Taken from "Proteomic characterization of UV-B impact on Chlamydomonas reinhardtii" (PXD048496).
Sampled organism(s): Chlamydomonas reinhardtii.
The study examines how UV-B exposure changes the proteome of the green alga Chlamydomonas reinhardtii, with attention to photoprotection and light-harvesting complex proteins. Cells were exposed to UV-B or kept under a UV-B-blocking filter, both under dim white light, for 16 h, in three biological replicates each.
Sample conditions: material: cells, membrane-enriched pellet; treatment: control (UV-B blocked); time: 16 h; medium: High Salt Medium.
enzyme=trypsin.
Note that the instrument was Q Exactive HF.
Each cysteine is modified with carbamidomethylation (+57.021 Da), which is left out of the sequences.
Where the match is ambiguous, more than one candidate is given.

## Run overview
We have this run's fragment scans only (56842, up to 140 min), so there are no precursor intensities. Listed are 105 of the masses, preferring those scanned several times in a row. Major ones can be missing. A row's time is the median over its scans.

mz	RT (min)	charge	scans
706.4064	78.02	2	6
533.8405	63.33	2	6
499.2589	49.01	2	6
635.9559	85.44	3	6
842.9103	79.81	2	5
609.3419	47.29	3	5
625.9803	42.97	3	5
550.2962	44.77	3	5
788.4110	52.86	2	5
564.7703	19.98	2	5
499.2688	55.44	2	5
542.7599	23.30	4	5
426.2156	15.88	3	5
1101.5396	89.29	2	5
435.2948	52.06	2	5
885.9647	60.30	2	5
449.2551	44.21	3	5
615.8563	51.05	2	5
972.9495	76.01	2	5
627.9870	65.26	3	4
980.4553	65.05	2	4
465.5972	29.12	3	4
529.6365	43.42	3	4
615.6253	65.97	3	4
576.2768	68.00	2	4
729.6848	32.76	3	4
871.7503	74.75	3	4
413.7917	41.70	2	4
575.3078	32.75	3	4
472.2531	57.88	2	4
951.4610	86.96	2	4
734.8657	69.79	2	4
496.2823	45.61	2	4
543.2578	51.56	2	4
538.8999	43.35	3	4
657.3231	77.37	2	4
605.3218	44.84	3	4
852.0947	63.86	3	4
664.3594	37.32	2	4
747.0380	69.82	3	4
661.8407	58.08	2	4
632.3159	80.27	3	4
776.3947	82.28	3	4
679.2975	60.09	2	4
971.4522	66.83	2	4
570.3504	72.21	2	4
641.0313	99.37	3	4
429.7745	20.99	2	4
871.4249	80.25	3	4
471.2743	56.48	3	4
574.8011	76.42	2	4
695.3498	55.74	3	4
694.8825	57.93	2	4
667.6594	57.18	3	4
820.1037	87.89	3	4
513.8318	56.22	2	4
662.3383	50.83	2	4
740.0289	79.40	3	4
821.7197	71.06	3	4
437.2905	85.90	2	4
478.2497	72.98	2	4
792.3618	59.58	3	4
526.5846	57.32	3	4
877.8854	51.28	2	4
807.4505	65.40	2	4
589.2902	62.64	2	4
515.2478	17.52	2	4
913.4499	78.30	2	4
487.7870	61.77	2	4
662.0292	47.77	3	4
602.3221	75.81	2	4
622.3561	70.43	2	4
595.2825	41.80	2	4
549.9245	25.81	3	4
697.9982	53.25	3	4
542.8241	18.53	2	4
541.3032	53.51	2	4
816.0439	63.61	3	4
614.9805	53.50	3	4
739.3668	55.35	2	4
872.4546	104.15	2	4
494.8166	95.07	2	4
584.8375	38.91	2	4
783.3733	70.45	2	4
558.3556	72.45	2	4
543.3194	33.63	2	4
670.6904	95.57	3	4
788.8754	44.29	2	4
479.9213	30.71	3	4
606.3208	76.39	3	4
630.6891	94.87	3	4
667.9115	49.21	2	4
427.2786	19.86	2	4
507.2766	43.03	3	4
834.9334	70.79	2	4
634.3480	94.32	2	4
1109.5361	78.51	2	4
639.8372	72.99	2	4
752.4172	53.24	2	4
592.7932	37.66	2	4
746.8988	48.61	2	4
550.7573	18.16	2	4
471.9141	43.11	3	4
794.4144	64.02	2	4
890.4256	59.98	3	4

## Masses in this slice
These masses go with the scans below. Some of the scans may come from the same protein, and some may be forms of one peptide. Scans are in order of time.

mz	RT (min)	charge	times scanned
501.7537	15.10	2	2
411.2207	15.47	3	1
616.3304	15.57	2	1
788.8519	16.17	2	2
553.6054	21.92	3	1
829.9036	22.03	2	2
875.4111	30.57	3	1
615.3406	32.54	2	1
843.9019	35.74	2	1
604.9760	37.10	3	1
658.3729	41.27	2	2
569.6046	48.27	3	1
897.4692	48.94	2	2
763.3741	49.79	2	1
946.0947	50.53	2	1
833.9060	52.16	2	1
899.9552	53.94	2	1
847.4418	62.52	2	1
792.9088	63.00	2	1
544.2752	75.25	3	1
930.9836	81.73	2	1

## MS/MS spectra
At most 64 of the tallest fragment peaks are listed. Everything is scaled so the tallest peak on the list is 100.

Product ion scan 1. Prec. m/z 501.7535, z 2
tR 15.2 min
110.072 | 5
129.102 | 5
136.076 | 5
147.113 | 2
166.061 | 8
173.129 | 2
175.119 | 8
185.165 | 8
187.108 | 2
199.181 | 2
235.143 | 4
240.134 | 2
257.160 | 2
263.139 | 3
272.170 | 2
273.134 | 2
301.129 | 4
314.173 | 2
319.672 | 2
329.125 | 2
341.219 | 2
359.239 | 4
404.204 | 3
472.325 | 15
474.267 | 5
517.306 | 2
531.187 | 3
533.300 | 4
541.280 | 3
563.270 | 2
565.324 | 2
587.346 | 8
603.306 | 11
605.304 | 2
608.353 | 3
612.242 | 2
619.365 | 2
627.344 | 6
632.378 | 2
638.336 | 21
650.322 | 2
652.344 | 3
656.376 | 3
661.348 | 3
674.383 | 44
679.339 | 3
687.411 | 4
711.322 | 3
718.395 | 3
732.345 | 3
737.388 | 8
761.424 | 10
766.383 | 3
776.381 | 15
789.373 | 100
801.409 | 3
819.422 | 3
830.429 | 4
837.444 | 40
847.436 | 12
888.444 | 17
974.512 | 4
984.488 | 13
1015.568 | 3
ID: [Formyl]-HYSDVVVR
Reliability: highly likely, 85%
Protein: Citrate synthase (CHLRE_03g149100v5, A0A2K3DVJ7)
Identified fragments: y1 175.12; y4 472.33; y5 587.35; y6 674.38; y7 837.44; b1 166.06; b2 329.13; b4 531.19; y2-NH3 257.16; y6-H2O 656.38; b5-H2O 612.24; a2 301.13; int(DVV) 314.17; imm. H 110.07; imm. Y 136.08

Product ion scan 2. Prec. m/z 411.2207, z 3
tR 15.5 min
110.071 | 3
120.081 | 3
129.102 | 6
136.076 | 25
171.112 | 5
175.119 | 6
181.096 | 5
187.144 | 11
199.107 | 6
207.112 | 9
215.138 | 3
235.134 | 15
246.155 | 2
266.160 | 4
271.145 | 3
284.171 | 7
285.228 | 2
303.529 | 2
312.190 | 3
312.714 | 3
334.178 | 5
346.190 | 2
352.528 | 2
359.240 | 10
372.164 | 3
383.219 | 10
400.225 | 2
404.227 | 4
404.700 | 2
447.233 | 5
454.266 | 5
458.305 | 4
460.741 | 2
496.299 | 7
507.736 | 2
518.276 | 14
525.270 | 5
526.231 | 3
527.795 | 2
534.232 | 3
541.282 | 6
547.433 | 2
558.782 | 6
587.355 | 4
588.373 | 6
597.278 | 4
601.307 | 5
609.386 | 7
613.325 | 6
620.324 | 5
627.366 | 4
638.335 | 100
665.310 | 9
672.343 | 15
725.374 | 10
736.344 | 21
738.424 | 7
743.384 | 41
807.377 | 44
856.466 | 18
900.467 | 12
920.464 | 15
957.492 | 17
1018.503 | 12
ID: IPTIAAM[Oxidation]AYHK
Reliability: almost certain, 99%
Protein: Citrate synthase (CHLRE_03g149100v5, A0A2K3DVJ7)
Identified fragments: y2 284.17; y3 447.23; y4 518.28; y5 665.31; y6 736.34; y7 807.38; y8 920.46; y8++ 460.74; b3 312.19; y1-H2O 129.10; y2-H2O 266.16; y5-CH4SO 601.31; y6-CH4SO 672.34; y7-CH4SO 743.38; y8-CH4SO 856.47; int(AYH) 372.16; int(PTIAA) 454.27; imm. H 110.07; imm. Y 136.08
Another precursor seems to contribute: YAVYVPHTAGR (3+, m/z 411.89): y1 175.12; b3 334.18; y4 404.23; y5 541.28; y6 638.34; y8 900.47

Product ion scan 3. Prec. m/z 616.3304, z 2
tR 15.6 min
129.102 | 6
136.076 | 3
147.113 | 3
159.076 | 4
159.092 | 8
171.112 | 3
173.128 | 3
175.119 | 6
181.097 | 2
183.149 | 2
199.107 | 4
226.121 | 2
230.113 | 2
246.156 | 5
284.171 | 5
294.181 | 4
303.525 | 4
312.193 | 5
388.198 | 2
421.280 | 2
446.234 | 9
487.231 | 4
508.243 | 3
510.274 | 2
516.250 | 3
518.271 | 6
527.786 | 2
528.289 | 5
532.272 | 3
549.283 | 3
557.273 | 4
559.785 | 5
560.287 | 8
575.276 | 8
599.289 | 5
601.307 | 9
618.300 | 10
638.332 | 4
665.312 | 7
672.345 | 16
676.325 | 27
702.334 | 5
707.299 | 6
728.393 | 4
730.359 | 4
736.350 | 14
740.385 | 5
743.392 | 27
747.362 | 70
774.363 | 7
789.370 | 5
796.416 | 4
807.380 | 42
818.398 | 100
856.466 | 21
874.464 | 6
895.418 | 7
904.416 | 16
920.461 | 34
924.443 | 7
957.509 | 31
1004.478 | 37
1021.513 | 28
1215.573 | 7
The same neutral mass as scan 2, at another charge and at about the same time. The peaks in common include scan 2's b3, y2, y4, y5, y6, y7 and y8.
ID: IPTIAAM[Oxidation]AYHK
Reliability: almost certain, 99%
Protein: Citrate synthase (CHLRE_03g149100v5, A0A2K3DVJ7)
Identified fragments: y1 147.11; y2 284.17; y4 518.27; y5 665.31; y6 736.35; y7 807.38; y8 920.46; y9 1021.51; y10++ 559.79; b3 312.19; y1-H2O 129.10; y5-CH4SO 601.31; y6-CH4SO 672.35; y8-CH4SO 856.47; y9-CH4SO 957.51; y9-NH3 1004.48; y10-CH4SO++ 527.79; b3-H2O 294.18; a2 183.15; imm. Y 136.08
Another precursor seems to contribute: TGAWAATEAEAR (2+, m/z 617.30): b2 159.08; y1 175.12; b3 230.11; y2 246.16; y4 446.23; b5 487.23; y5 575.28; y6 676.33; y7 747.36; y8 818.40

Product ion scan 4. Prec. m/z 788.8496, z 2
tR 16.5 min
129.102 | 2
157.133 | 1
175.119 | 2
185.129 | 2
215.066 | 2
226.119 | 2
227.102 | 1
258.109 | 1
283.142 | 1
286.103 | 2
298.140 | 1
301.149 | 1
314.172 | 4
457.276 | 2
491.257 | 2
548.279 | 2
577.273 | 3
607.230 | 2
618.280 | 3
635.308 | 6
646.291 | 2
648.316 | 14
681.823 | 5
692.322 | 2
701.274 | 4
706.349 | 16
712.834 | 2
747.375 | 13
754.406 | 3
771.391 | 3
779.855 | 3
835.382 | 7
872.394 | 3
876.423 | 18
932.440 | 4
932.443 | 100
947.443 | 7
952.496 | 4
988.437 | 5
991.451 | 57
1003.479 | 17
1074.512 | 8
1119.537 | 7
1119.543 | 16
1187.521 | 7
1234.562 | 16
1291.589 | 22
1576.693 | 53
ID: [Formyl]-GEAGDKDEVACLER
Reliability: highly likely, 85%
Protein: pyruvate dehydrogenase (acetyl-transferring) (CHLRE_03g194200v5, A0A2K3DYL5)
Identified fragments: y1 175.12; y4 577.27; y5 648.32; y6 747.38; y7 876.42; y8 991.45; y9 1119.54; y10 1234.56; y11 1291.59; y11++ 646.29; y12++ 681.82; b2 215.07; b3 286.10; b7 701.27; a3 258.11; precursor-H2O++ 779.86; precursor 1576.69; int(GDK) 301.15

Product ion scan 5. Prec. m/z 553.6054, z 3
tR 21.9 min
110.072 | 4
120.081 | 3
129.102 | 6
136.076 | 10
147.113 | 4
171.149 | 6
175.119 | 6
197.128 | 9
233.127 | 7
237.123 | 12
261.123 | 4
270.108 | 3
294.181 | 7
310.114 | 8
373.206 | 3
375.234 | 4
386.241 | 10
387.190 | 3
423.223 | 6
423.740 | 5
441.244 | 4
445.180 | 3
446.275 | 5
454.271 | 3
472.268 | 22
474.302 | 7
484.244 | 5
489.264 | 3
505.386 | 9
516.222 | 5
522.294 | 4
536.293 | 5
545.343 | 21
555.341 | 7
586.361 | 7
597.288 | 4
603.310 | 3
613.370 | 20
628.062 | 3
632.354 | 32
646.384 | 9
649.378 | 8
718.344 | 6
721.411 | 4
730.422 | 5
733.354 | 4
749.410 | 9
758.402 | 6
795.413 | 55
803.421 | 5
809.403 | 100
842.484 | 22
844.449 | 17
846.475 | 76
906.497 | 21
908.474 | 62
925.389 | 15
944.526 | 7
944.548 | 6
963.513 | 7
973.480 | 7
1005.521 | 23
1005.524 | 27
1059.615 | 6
ID: TYDPGYTNTTAVISR
Reliability: highly likely, 90%
Protein: Citrate synthase (CHLRE_03g149100v5, A0A2K3DVJ7)
Identified fragments: y1 175.12; y3 375.23; y4 474.30; y5 545.34; y6 646.38; y8-NH3 844.45; y9-H2O 944.53; a2 237.12; imm. Y 136.08

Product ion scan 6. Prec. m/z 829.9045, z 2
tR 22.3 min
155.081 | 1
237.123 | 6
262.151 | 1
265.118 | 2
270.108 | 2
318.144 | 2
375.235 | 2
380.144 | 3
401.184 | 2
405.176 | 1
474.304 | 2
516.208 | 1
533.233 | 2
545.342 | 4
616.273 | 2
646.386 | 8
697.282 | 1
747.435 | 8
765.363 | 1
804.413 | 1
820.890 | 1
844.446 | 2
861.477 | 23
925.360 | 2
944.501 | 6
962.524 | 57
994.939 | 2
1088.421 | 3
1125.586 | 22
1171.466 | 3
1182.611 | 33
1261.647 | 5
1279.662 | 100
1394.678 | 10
The same neutral mass as scan 5, at another charge and at about the same time. The peaks in common include that scan's y3, y4, y5 and y6.
ID: TYDPGYTNTTAVISR
Reliability: almost certain, 99%
Protein: Citrate synthase (CHLRE_03g149100v5, A0A2K3DVJ7)
Identified fragments: y2 262.15; y3 375.24; y4 474.30; y5 545.34; y6 646.39; y7 747.44; y8 861.48; y9 962.52; y10 1125.59; y11 1182.61; y12 1279.66; y13 1394.68; b2 265.12; b3 380.14; b6 697.28; y8-NH3 844.45; y12-H2O 1261.65; b5-H2O 516.21; a2 237.12; int(PG) 155.08; int(DPG) 270.11; int(PGY) 318.14; int(PGYTN) 533.23

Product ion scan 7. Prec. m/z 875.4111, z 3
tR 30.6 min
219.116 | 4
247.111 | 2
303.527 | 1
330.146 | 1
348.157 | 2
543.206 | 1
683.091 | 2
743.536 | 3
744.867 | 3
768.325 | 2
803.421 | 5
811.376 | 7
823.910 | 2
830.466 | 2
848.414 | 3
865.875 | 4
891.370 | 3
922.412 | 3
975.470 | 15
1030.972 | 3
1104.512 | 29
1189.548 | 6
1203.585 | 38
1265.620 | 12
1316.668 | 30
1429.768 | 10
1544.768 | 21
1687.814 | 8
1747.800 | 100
ID: M[Oxidation]VTATDDQTTDIIVEGDKEEIER
Reliability: highly likely, 90%
Protein: CCB1 (CHLRE_16g662150v5, A5H8H8)
Identified fragments: y6 803.42; y8 975.47; y9 1104.51; y10 1203.59; y11 1316.67; y12 1429.77; y13 1544.77; y21++ 1189.55; b2 247.11; b3 348.16; b3-H2O 330.15; b19-H2O++ 1030.97; a2 219.12

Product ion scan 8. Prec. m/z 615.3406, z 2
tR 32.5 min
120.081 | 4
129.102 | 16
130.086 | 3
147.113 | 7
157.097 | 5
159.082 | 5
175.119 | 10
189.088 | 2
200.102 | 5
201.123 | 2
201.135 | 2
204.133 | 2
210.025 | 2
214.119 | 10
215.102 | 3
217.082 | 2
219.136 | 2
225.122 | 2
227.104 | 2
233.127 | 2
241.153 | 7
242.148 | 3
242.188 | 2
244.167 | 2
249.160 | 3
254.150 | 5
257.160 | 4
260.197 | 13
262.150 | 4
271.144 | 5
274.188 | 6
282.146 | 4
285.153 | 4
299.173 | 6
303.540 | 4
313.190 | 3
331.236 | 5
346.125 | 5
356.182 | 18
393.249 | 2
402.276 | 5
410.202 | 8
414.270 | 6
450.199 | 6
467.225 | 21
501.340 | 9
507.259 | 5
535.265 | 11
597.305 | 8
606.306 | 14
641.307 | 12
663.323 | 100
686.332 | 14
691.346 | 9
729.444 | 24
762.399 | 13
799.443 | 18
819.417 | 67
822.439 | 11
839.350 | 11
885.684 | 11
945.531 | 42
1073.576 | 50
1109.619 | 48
ID: GVGASEEVVAALK
Reliability: almost certain, 99%
Protein: Uncharacterized protein (CHLRE_10g436650v5, A0A2K3DA87)
Identified fragments: y1 147.11; y2 260.20; y3 331.24; y4 402.28; y5 501.34; y7 729.44; y9 945.53; y11 1073.58; b2 157.10; b3 214.12; b4 285.15; y1-NH3 130.09; y2-H2O 242.19; a2 129.10; a4 257.16; int(VAA) 242.15; int(SEE) 346.13

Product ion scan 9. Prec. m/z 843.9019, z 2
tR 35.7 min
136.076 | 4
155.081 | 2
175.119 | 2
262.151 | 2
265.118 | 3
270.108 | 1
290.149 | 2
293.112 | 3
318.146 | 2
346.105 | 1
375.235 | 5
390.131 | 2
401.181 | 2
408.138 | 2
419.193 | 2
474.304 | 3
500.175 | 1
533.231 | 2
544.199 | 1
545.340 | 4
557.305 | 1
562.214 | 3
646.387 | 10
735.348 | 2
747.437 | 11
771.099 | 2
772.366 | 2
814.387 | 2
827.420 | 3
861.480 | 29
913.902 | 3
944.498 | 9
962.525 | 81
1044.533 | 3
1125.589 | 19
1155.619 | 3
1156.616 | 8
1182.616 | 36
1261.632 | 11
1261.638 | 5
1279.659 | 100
Against scan 6, this peptide measures about 27.99 Da heavier. Shared peaks include scan 6's y5, y6, y7, y8, y9, y10, y11 and y12. Moved by the same mass: that scan's b2 to 293.11, b3 to 408.14.
ID: [Formyl]-TYDPGYTNTTAVISR
Reliability: highly likely, 85%
Protein: Citrate synthase (CHLRE_03g149100v5, A0A2K3DVJ7)
Identified fragments: y1 175.12; y2 262.15; y3 375.24; y4 474.30; y5 545.34; y6 646.39; y7 747.44; y8 861.48; y9 962.53; y10 1125.59; y11 1182.62; y12 1279.66; b2 293.11; b3 408.14; b5 562.21; b3-H2O 390.13; b5-H2O 544.20; a2 265.12; int(PG) 155.08; int(DPG) 270.11; int(PGY) 318.15; int(PGYT) 419.19; int(PGYTN) 533.23; imm. Y 136.08

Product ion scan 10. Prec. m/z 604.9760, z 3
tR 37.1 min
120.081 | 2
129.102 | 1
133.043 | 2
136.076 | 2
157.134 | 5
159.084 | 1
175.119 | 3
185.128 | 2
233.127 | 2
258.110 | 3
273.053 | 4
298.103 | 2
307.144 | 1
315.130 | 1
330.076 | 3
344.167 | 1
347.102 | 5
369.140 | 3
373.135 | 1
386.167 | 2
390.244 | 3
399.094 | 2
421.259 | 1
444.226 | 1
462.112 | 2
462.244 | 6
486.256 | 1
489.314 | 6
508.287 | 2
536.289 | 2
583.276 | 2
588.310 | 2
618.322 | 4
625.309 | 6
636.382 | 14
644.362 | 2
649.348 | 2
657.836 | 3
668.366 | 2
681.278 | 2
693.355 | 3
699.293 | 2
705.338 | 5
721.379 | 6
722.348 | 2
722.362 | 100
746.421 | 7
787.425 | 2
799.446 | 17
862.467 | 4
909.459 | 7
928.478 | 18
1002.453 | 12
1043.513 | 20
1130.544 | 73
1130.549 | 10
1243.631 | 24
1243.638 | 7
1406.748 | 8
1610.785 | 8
ID: ALQDAALSDEYFVSRK
Reliability: almost certain, 99%
Protein: Citrate synthase (CHLRE_03g149100v5, A0A2K3DVJ7)
Identified fragments: y3 390.24; y4 489.31; y5 636.38; y6 799.45; y8 1043.51; y9 1130.55; y10 1243.63; y11++ 657.84; y12++ 693.36; b2 185.13; y1-H2O 129.10; y14-H2O 1610.79; a2 157.13; int(DAA) 258.11; int(QDA) 315.13; int(QDAA) 386.17; imm. F 120.08; imm. Y 136.08

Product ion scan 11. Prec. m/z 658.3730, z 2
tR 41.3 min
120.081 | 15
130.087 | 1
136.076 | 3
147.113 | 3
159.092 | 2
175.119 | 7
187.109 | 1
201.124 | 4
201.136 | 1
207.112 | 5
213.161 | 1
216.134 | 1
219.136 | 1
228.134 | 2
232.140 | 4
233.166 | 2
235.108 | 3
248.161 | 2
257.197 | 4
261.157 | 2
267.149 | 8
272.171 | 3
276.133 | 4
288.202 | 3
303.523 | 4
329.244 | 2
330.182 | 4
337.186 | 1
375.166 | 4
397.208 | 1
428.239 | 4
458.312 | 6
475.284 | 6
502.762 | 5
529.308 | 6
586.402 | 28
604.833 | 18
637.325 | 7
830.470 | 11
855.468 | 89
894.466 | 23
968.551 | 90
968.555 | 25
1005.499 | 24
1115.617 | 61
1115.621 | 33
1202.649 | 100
ID: ISFID[Dehydrated]GDKGILR
Reliability: about even, 45%
Not ruled out: ISFIDGD[Dehydrated]KGILR - about even, 45%
Positional isomers that this scan does not fully resolve.
Protein: Citrate synthase (CHLRE_03g149100v5, A0A2K3DVJ7)
Identified fragments (best match): y1 175.12; y2 288.20; y4 458.31; y5 586.40; y8 855.47; y8++ 428.24; y9 968.55; y10 1115.62; y11 1202.65; b2 201.12; b3-H2O 330.18; int(SF-CO) 207.11; int(SF) 235.11; imm. F 120.08

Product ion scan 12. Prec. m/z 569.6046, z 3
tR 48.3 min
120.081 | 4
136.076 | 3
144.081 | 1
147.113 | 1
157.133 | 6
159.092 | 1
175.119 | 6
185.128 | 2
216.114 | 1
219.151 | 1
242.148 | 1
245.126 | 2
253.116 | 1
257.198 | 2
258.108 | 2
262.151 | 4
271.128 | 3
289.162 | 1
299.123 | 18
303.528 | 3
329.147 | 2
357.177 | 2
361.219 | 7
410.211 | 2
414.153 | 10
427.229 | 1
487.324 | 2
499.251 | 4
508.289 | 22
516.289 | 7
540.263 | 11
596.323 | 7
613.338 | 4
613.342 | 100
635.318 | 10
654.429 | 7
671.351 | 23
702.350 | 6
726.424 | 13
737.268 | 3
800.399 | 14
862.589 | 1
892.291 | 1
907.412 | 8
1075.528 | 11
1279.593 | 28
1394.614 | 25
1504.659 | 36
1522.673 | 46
ID: ALQDAALSDEYFVSR and a sodium ion in place of a proton (+21.982 Da), position not fixed by the fragments
Reliability: highly likely, 90%
Protein: Citrate synthase (CHLRE_03g149100v5, A0A2K3DVJ7)
Identified fragments: y1 175.12; y2 262.15; y3 361.22; y4 508.29; y5 671.35; y6 800.40; y11 1279.59; y12 1394.61; y13 1522.67; b2 185.13; b5 499.25; b9 907.41; y2-NH3 245.13; y13-H2O 1504.66; a2 157.13; int(LQ) 242.15; int(DAA) 258.11; int(LQD) 357.18; imm. F 120.08; imm. Y 136.08

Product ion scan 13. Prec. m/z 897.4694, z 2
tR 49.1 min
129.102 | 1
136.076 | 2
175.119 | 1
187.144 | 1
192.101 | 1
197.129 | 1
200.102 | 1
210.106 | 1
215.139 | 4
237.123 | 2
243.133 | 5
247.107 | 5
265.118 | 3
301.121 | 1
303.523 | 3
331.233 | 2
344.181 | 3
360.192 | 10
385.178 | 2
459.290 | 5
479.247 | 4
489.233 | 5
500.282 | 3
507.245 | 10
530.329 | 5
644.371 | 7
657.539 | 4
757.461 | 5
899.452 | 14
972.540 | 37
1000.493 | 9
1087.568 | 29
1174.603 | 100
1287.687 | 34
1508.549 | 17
ID: YTLEISDGGTINAQALK
Reliability: almost certain, 99%
Protein: Citrate synthase (CHLRE_03g149100v5, A0A2K3DVJ7)
Identified fragments: y3 331.23; y4 459.29; y5 530.33; y6 644.37; y7 757.46; y10 972.54; y11 1087.57; y12 1174.60; y13 1287.69; b2 265.12; b4 507.25; y1-H2O 129.10; b2-H2O 247.11; b3-H2O 360.19; b4-H2O 489.23; a2 237.12; a4 479.25; int(TL-CO) 187.14; int(TL-H2O) 197.13; int(AQ) 200.10; int(TL) 215.14; int(LE) 243.13; int(TLE) 344.18; imm. Y 136.08

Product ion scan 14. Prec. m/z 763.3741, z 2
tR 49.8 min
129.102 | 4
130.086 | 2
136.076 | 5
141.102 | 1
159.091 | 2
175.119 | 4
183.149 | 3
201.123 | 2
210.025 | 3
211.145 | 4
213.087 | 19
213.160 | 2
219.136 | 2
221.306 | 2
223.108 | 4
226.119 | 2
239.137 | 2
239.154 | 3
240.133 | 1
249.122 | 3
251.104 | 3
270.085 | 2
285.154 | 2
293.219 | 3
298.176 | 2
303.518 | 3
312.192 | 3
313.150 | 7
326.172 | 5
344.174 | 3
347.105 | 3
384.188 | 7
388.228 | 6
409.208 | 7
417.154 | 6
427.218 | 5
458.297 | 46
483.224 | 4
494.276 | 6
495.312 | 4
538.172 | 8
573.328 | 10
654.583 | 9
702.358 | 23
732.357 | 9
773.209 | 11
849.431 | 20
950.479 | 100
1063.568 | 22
ID: YSPDITFEDPITK
Reliability: almost certain, 99%
Protein: Uncharacterized protein (CHLRE_16g666550v5, A8JF62)
Identified fragments: y4 458.30; y5 573.33; y6 702.36; y7 849.43; y8 950.48; y9 1063.57; b2 251.10; y1-H2O 129.10; y1-NH3 130.09; a2 223.11; int(PI-CO) 183.15; int(PI) 211.15; int(PD) 213.09; int(TF) 249.12; int(PIT) 312.19; int(PDI) 326.17; int(PDIT) 427.22; imm. Y 136.08

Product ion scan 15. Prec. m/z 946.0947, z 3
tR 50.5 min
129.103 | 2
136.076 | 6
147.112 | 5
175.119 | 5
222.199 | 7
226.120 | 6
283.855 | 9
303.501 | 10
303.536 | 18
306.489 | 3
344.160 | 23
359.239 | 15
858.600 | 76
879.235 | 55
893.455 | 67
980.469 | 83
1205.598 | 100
ID: AYEPYTVAETSM[Oxidation]GSGAGPASGAGFSDLAR
Reliability: about even, 60%
Protein: Uncharacterized protein (CHLRE_16g666550v5, A8JF62), if the peptide is right
Identified fragments: y1 175.12; y3 359.24; y9 893.46; y10 980.47; y13 1205.60; int(AGP) 226.12; imm. Y 136.08

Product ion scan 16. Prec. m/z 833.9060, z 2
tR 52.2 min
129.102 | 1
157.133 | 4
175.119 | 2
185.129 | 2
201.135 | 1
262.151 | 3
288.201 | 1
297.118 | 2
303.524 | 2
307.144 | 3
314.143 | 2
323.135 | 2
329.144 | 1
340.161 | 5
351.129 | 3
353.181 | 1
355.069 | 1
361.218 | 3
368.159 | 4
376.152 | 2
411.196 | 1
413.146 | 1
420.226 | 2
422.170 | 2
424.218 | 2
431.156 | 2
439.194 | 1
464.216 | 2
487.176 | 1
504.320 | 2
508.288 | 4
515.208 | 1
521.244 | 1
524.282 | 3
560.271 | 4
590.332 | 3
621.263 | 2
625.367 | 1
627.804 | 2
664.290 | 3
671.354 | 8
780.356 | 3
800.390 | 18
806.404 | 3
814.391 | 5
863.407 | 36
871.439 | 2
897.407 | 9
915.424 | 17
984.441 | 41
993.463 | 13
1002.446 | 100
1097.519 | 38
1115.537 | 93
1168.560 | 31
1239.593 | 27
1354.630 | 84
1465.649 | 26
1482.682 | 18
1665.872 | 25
ID: no reliable match

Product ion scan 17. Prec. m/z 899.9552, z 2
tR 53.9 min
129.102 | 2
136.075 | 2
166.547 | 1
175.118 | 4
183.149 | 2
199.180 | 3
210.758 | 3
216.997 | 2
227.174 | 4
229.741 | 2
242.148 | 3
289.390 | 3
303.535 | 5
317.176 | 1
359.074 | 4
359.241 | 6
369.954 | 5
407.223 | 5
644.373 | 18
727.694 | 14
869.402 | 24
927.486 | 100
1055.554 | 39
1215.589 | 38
ID: LLLDECGAPADAVDIAR
Reliability: highly likely, 90%
Protein: Uncharacterized protein (CHLRE_17g700250v5, A0A2K3CNV8)
Identified fragments: y1 175.12; y3 359.24; y6 644.37; y9 927.49; y11 1055.55; y12 1215.59; b2 227.17; a2 199.18

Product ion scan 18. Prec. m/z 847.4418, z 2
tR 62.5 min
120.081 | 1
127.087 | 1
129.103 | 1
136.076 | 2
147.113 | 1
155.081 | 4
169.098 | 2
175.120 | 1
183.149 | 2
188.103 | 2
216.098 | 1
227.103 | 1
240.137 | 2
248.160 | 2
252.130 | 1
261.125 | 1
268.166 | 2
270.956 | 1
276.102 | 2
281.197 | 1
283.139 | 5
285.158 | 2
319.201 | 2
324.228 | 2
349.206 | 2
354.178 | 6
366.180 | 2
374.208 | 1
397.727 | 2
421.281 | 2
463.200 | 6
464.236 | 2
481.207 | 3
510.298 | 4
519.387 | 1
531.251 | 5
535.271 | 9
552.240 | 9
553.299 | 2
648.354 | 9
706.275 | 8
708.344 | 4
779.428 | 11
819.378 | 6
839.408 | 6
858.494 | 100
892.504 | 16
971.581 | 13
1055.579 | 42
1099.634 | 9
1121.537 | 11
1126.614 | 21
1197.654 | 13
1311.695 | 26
ID: GGLGYM[Oxidation]QIPILADTTK
Reliability: almost certain, 99%
Protein: thioredoxin-dependent peroxiredoxin (CHLRE_17g743897v5, A0A2K3CRX7)
Identified fragments: y1 147.11; y2 248.16; y3 349.21; y4 464.24; y5 535.27; y6 648.35; y8 858.49; y9 971.58; y10 1099.63; b4 285.16; y1-H2O 129.10; b7-NH3 706.28; b8-NH3 819.38; int(M[Oxidation]Q) 276.10; int(IPI) 324.23; imm. Y 136.08

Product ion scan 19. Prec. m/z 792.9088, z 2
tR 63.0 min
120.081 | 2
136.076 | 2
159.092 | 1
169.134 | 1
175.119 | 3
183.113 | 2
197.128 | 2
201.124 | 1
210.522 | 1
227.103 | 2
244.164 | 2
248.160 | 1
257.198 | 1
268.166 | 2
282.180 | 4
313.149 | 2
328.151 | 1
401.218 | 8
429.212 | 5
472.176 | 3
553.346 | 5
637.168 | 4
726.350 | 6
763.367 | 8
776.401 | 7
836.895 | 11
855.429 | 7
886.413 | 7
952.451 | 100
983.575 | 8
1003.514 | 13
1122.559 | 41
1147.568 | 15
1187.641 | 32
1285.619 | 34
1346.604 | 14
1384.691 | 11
ID: VTVYGLPETYTWR
Reliability: almost certain, 99%
Protein: RRM domain-containing protein (CHLRE_02g084750v5, A0A2K3E0V2)
Identified fragments: y1 175.12; y5 726.35; y7 952.45; y9 1122.56; y10 1285.62; y11 1384.69; b2 201.12; b2-H2O 183.11; b3-H2O 282.18; int(PE) 227.10; int(GLP) 268.17; int(PET) 328.15; imm. Y 136.08; imm. W 159.09

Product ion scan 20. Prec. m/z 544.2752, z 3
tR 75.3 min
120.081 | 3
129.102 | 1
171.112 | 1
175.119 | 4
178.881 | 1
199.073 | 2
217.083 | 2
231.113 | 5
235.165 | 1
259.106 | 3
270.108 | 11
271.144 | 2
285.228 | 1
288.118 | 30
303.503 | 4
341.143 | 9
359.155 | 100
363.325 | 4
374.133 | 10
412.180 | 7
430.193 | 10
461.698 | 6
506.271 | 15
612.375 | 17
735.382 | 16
ID: DTAAAPGRARGGGFGGGR
Reliability: highly likely, 85%
Protein: Uncharacterized protein (CHLRE_10g436650v5, A0A2K3DA87)
Identified fragments: y1 175.12; b2 217.08; b3 288.12; b4 359.16; b5 430.19; b2-H2O 199.07; b3-H2O 270.11; b4-H2O 341.14; b5-H2O 412.18; imm. F 120.08

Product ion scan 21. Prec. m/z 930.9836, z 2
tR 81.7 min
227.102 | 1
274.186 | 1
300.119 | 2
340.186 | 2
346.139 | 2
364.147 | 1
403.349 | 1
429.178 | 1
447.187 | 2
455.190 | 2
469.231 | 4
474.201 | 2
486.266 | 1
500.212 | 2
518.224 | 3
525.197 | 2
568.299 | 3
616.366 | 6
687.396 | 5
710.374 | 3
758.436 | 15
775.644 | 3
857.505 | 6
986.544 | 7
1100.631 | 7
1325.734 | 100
ID: FDTTAPELEVAAGELGIK
Reliability: highly likely, 90%
Protein: thioredoxin-dependent peroxiredoxin (CHLRE_17g743897v5, A0A2K3CRX7)
Identified fragments: y6 616.37; y7 687.40; y8 758.44; y9 857.51; y10 986.54; y13 1325.73; b3 364.15; b3-H2O 346.14; b4-H2O 447.19; b5-H2O 518.22; int(PE) 227.10; int(PEL) 340.19

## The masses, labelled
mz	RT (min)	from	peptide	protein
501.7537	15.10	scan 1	[Formyl]-HYSDVVVR	Citrate synthase (A0A2K3DVJ7)
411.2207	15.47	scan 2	IPTIAAM[Oxidation]AYHK	Citrate synthase (A0A2K3DVJ7)
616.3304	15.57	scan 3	IPTIAAM[Oxidation]AYHK	Citrate synthase (A0A2K3DVJ7)
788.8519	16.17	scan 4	[Formyl]-GEAGDKDEVACLER	pyruvate dehydrogenase (acetyl-transferring) (A0A2K3DYL5)
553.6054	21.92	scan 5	TYDPGYTNTTAVISR	Citrate synthase (A0A2K3DVJ7)
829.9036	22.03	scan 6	TYDPGYTNTTAVISR	Citrate synthase (A0A2K3DVJ7)
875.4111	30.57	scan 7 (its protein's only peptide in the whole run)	M[Oxidation]VTATDDQTTDIIVEGDKEEIER	CCB1 (A5H8H8) (rests on one peptide)
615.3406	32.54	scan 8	GVGASEEVVAALK	Uncharacterized protein (A0A2K3DA87)
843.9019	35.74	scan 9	[Formyl]-TYDPGYTNTTAVISR	Citrate synthase (A0A2K3DVJ7)
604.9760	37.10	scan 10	ALQDAALSDEYFVSRK	Citrate synthase (A0A2K3DVJ7)
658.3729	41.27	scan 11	ISFID[Dehydrated]GDKGILR (site uncertain)	Citrate synthase (A0A2K3DVJ7)
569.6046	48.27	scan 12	ALQDAALSDEYFVSR and a sodium ion in place of a proton (+21.982 Da), position not fixed by the fragments	Citrate synthase (A0A2K3DVJ7)
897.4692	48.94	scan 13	YTLEISDGGTINAQALK	Citrate synthase (A0A2K3DVJ7)
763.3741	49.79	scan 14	YSPDITFEDPITK	Uncharacterized protein (A8JF62)
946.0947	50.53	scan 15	AYEPYTVAETSM[Oxidation]GSGAGPASGAGFSDLAR (uncertain)	Uncharacterized protein (A8JF62), if the peptide is right
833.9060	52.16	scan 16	unassigned	-
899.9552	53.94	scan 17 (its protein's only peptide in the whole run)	LLLDECGAPADAVDIAR	Uncharacterized protein (A0A2K3CNV8) (rests on one peptide)
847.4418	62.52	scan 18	GGLGYM[Oxidation]QIPILADTTK	thioredoxin-dependent peroxiredoxin (A0A2K3CRX7)
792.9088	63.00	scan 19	VTVYGLPETYTWR	RRM domain-containing protein (A0A2K3E0V2)
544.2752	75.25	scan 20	DTAAAPGRARGGGFGGGR	Uncharacterized protein (A0A2K3DA87)
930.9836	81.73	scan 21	FDTTAPELEVAAGELGIK	thioredoxin-dependent peroxiredoxin (A0A2K3CRX7)

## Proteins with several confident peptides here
- Scans 1, 2, 3, 5, 6, 9, 10, 11, 12 and 13: 7 peptides of Citrate synthase (CHLRE_03g149100v5, A0A2K3DVJ7). These scans cover residues 48-64, 77-103, 211-221, 382-397 and 461-468 of its 495 residues.
- Scans 8 and 20: 2 peptides of Uncharacterized protein (CHLRE_10g436650v5, A0A2K3DA87). These scans cover residues 124-141 and 255-267 of its 719 residues.
- Scans 18 and 21: 2 peptides of thioredoxin-dependent peroxiredoxin (CHLRE_17g743897v5, A0A2K3CRX7). These scans cover residues 165-180 and 335-352 of its 387 residues.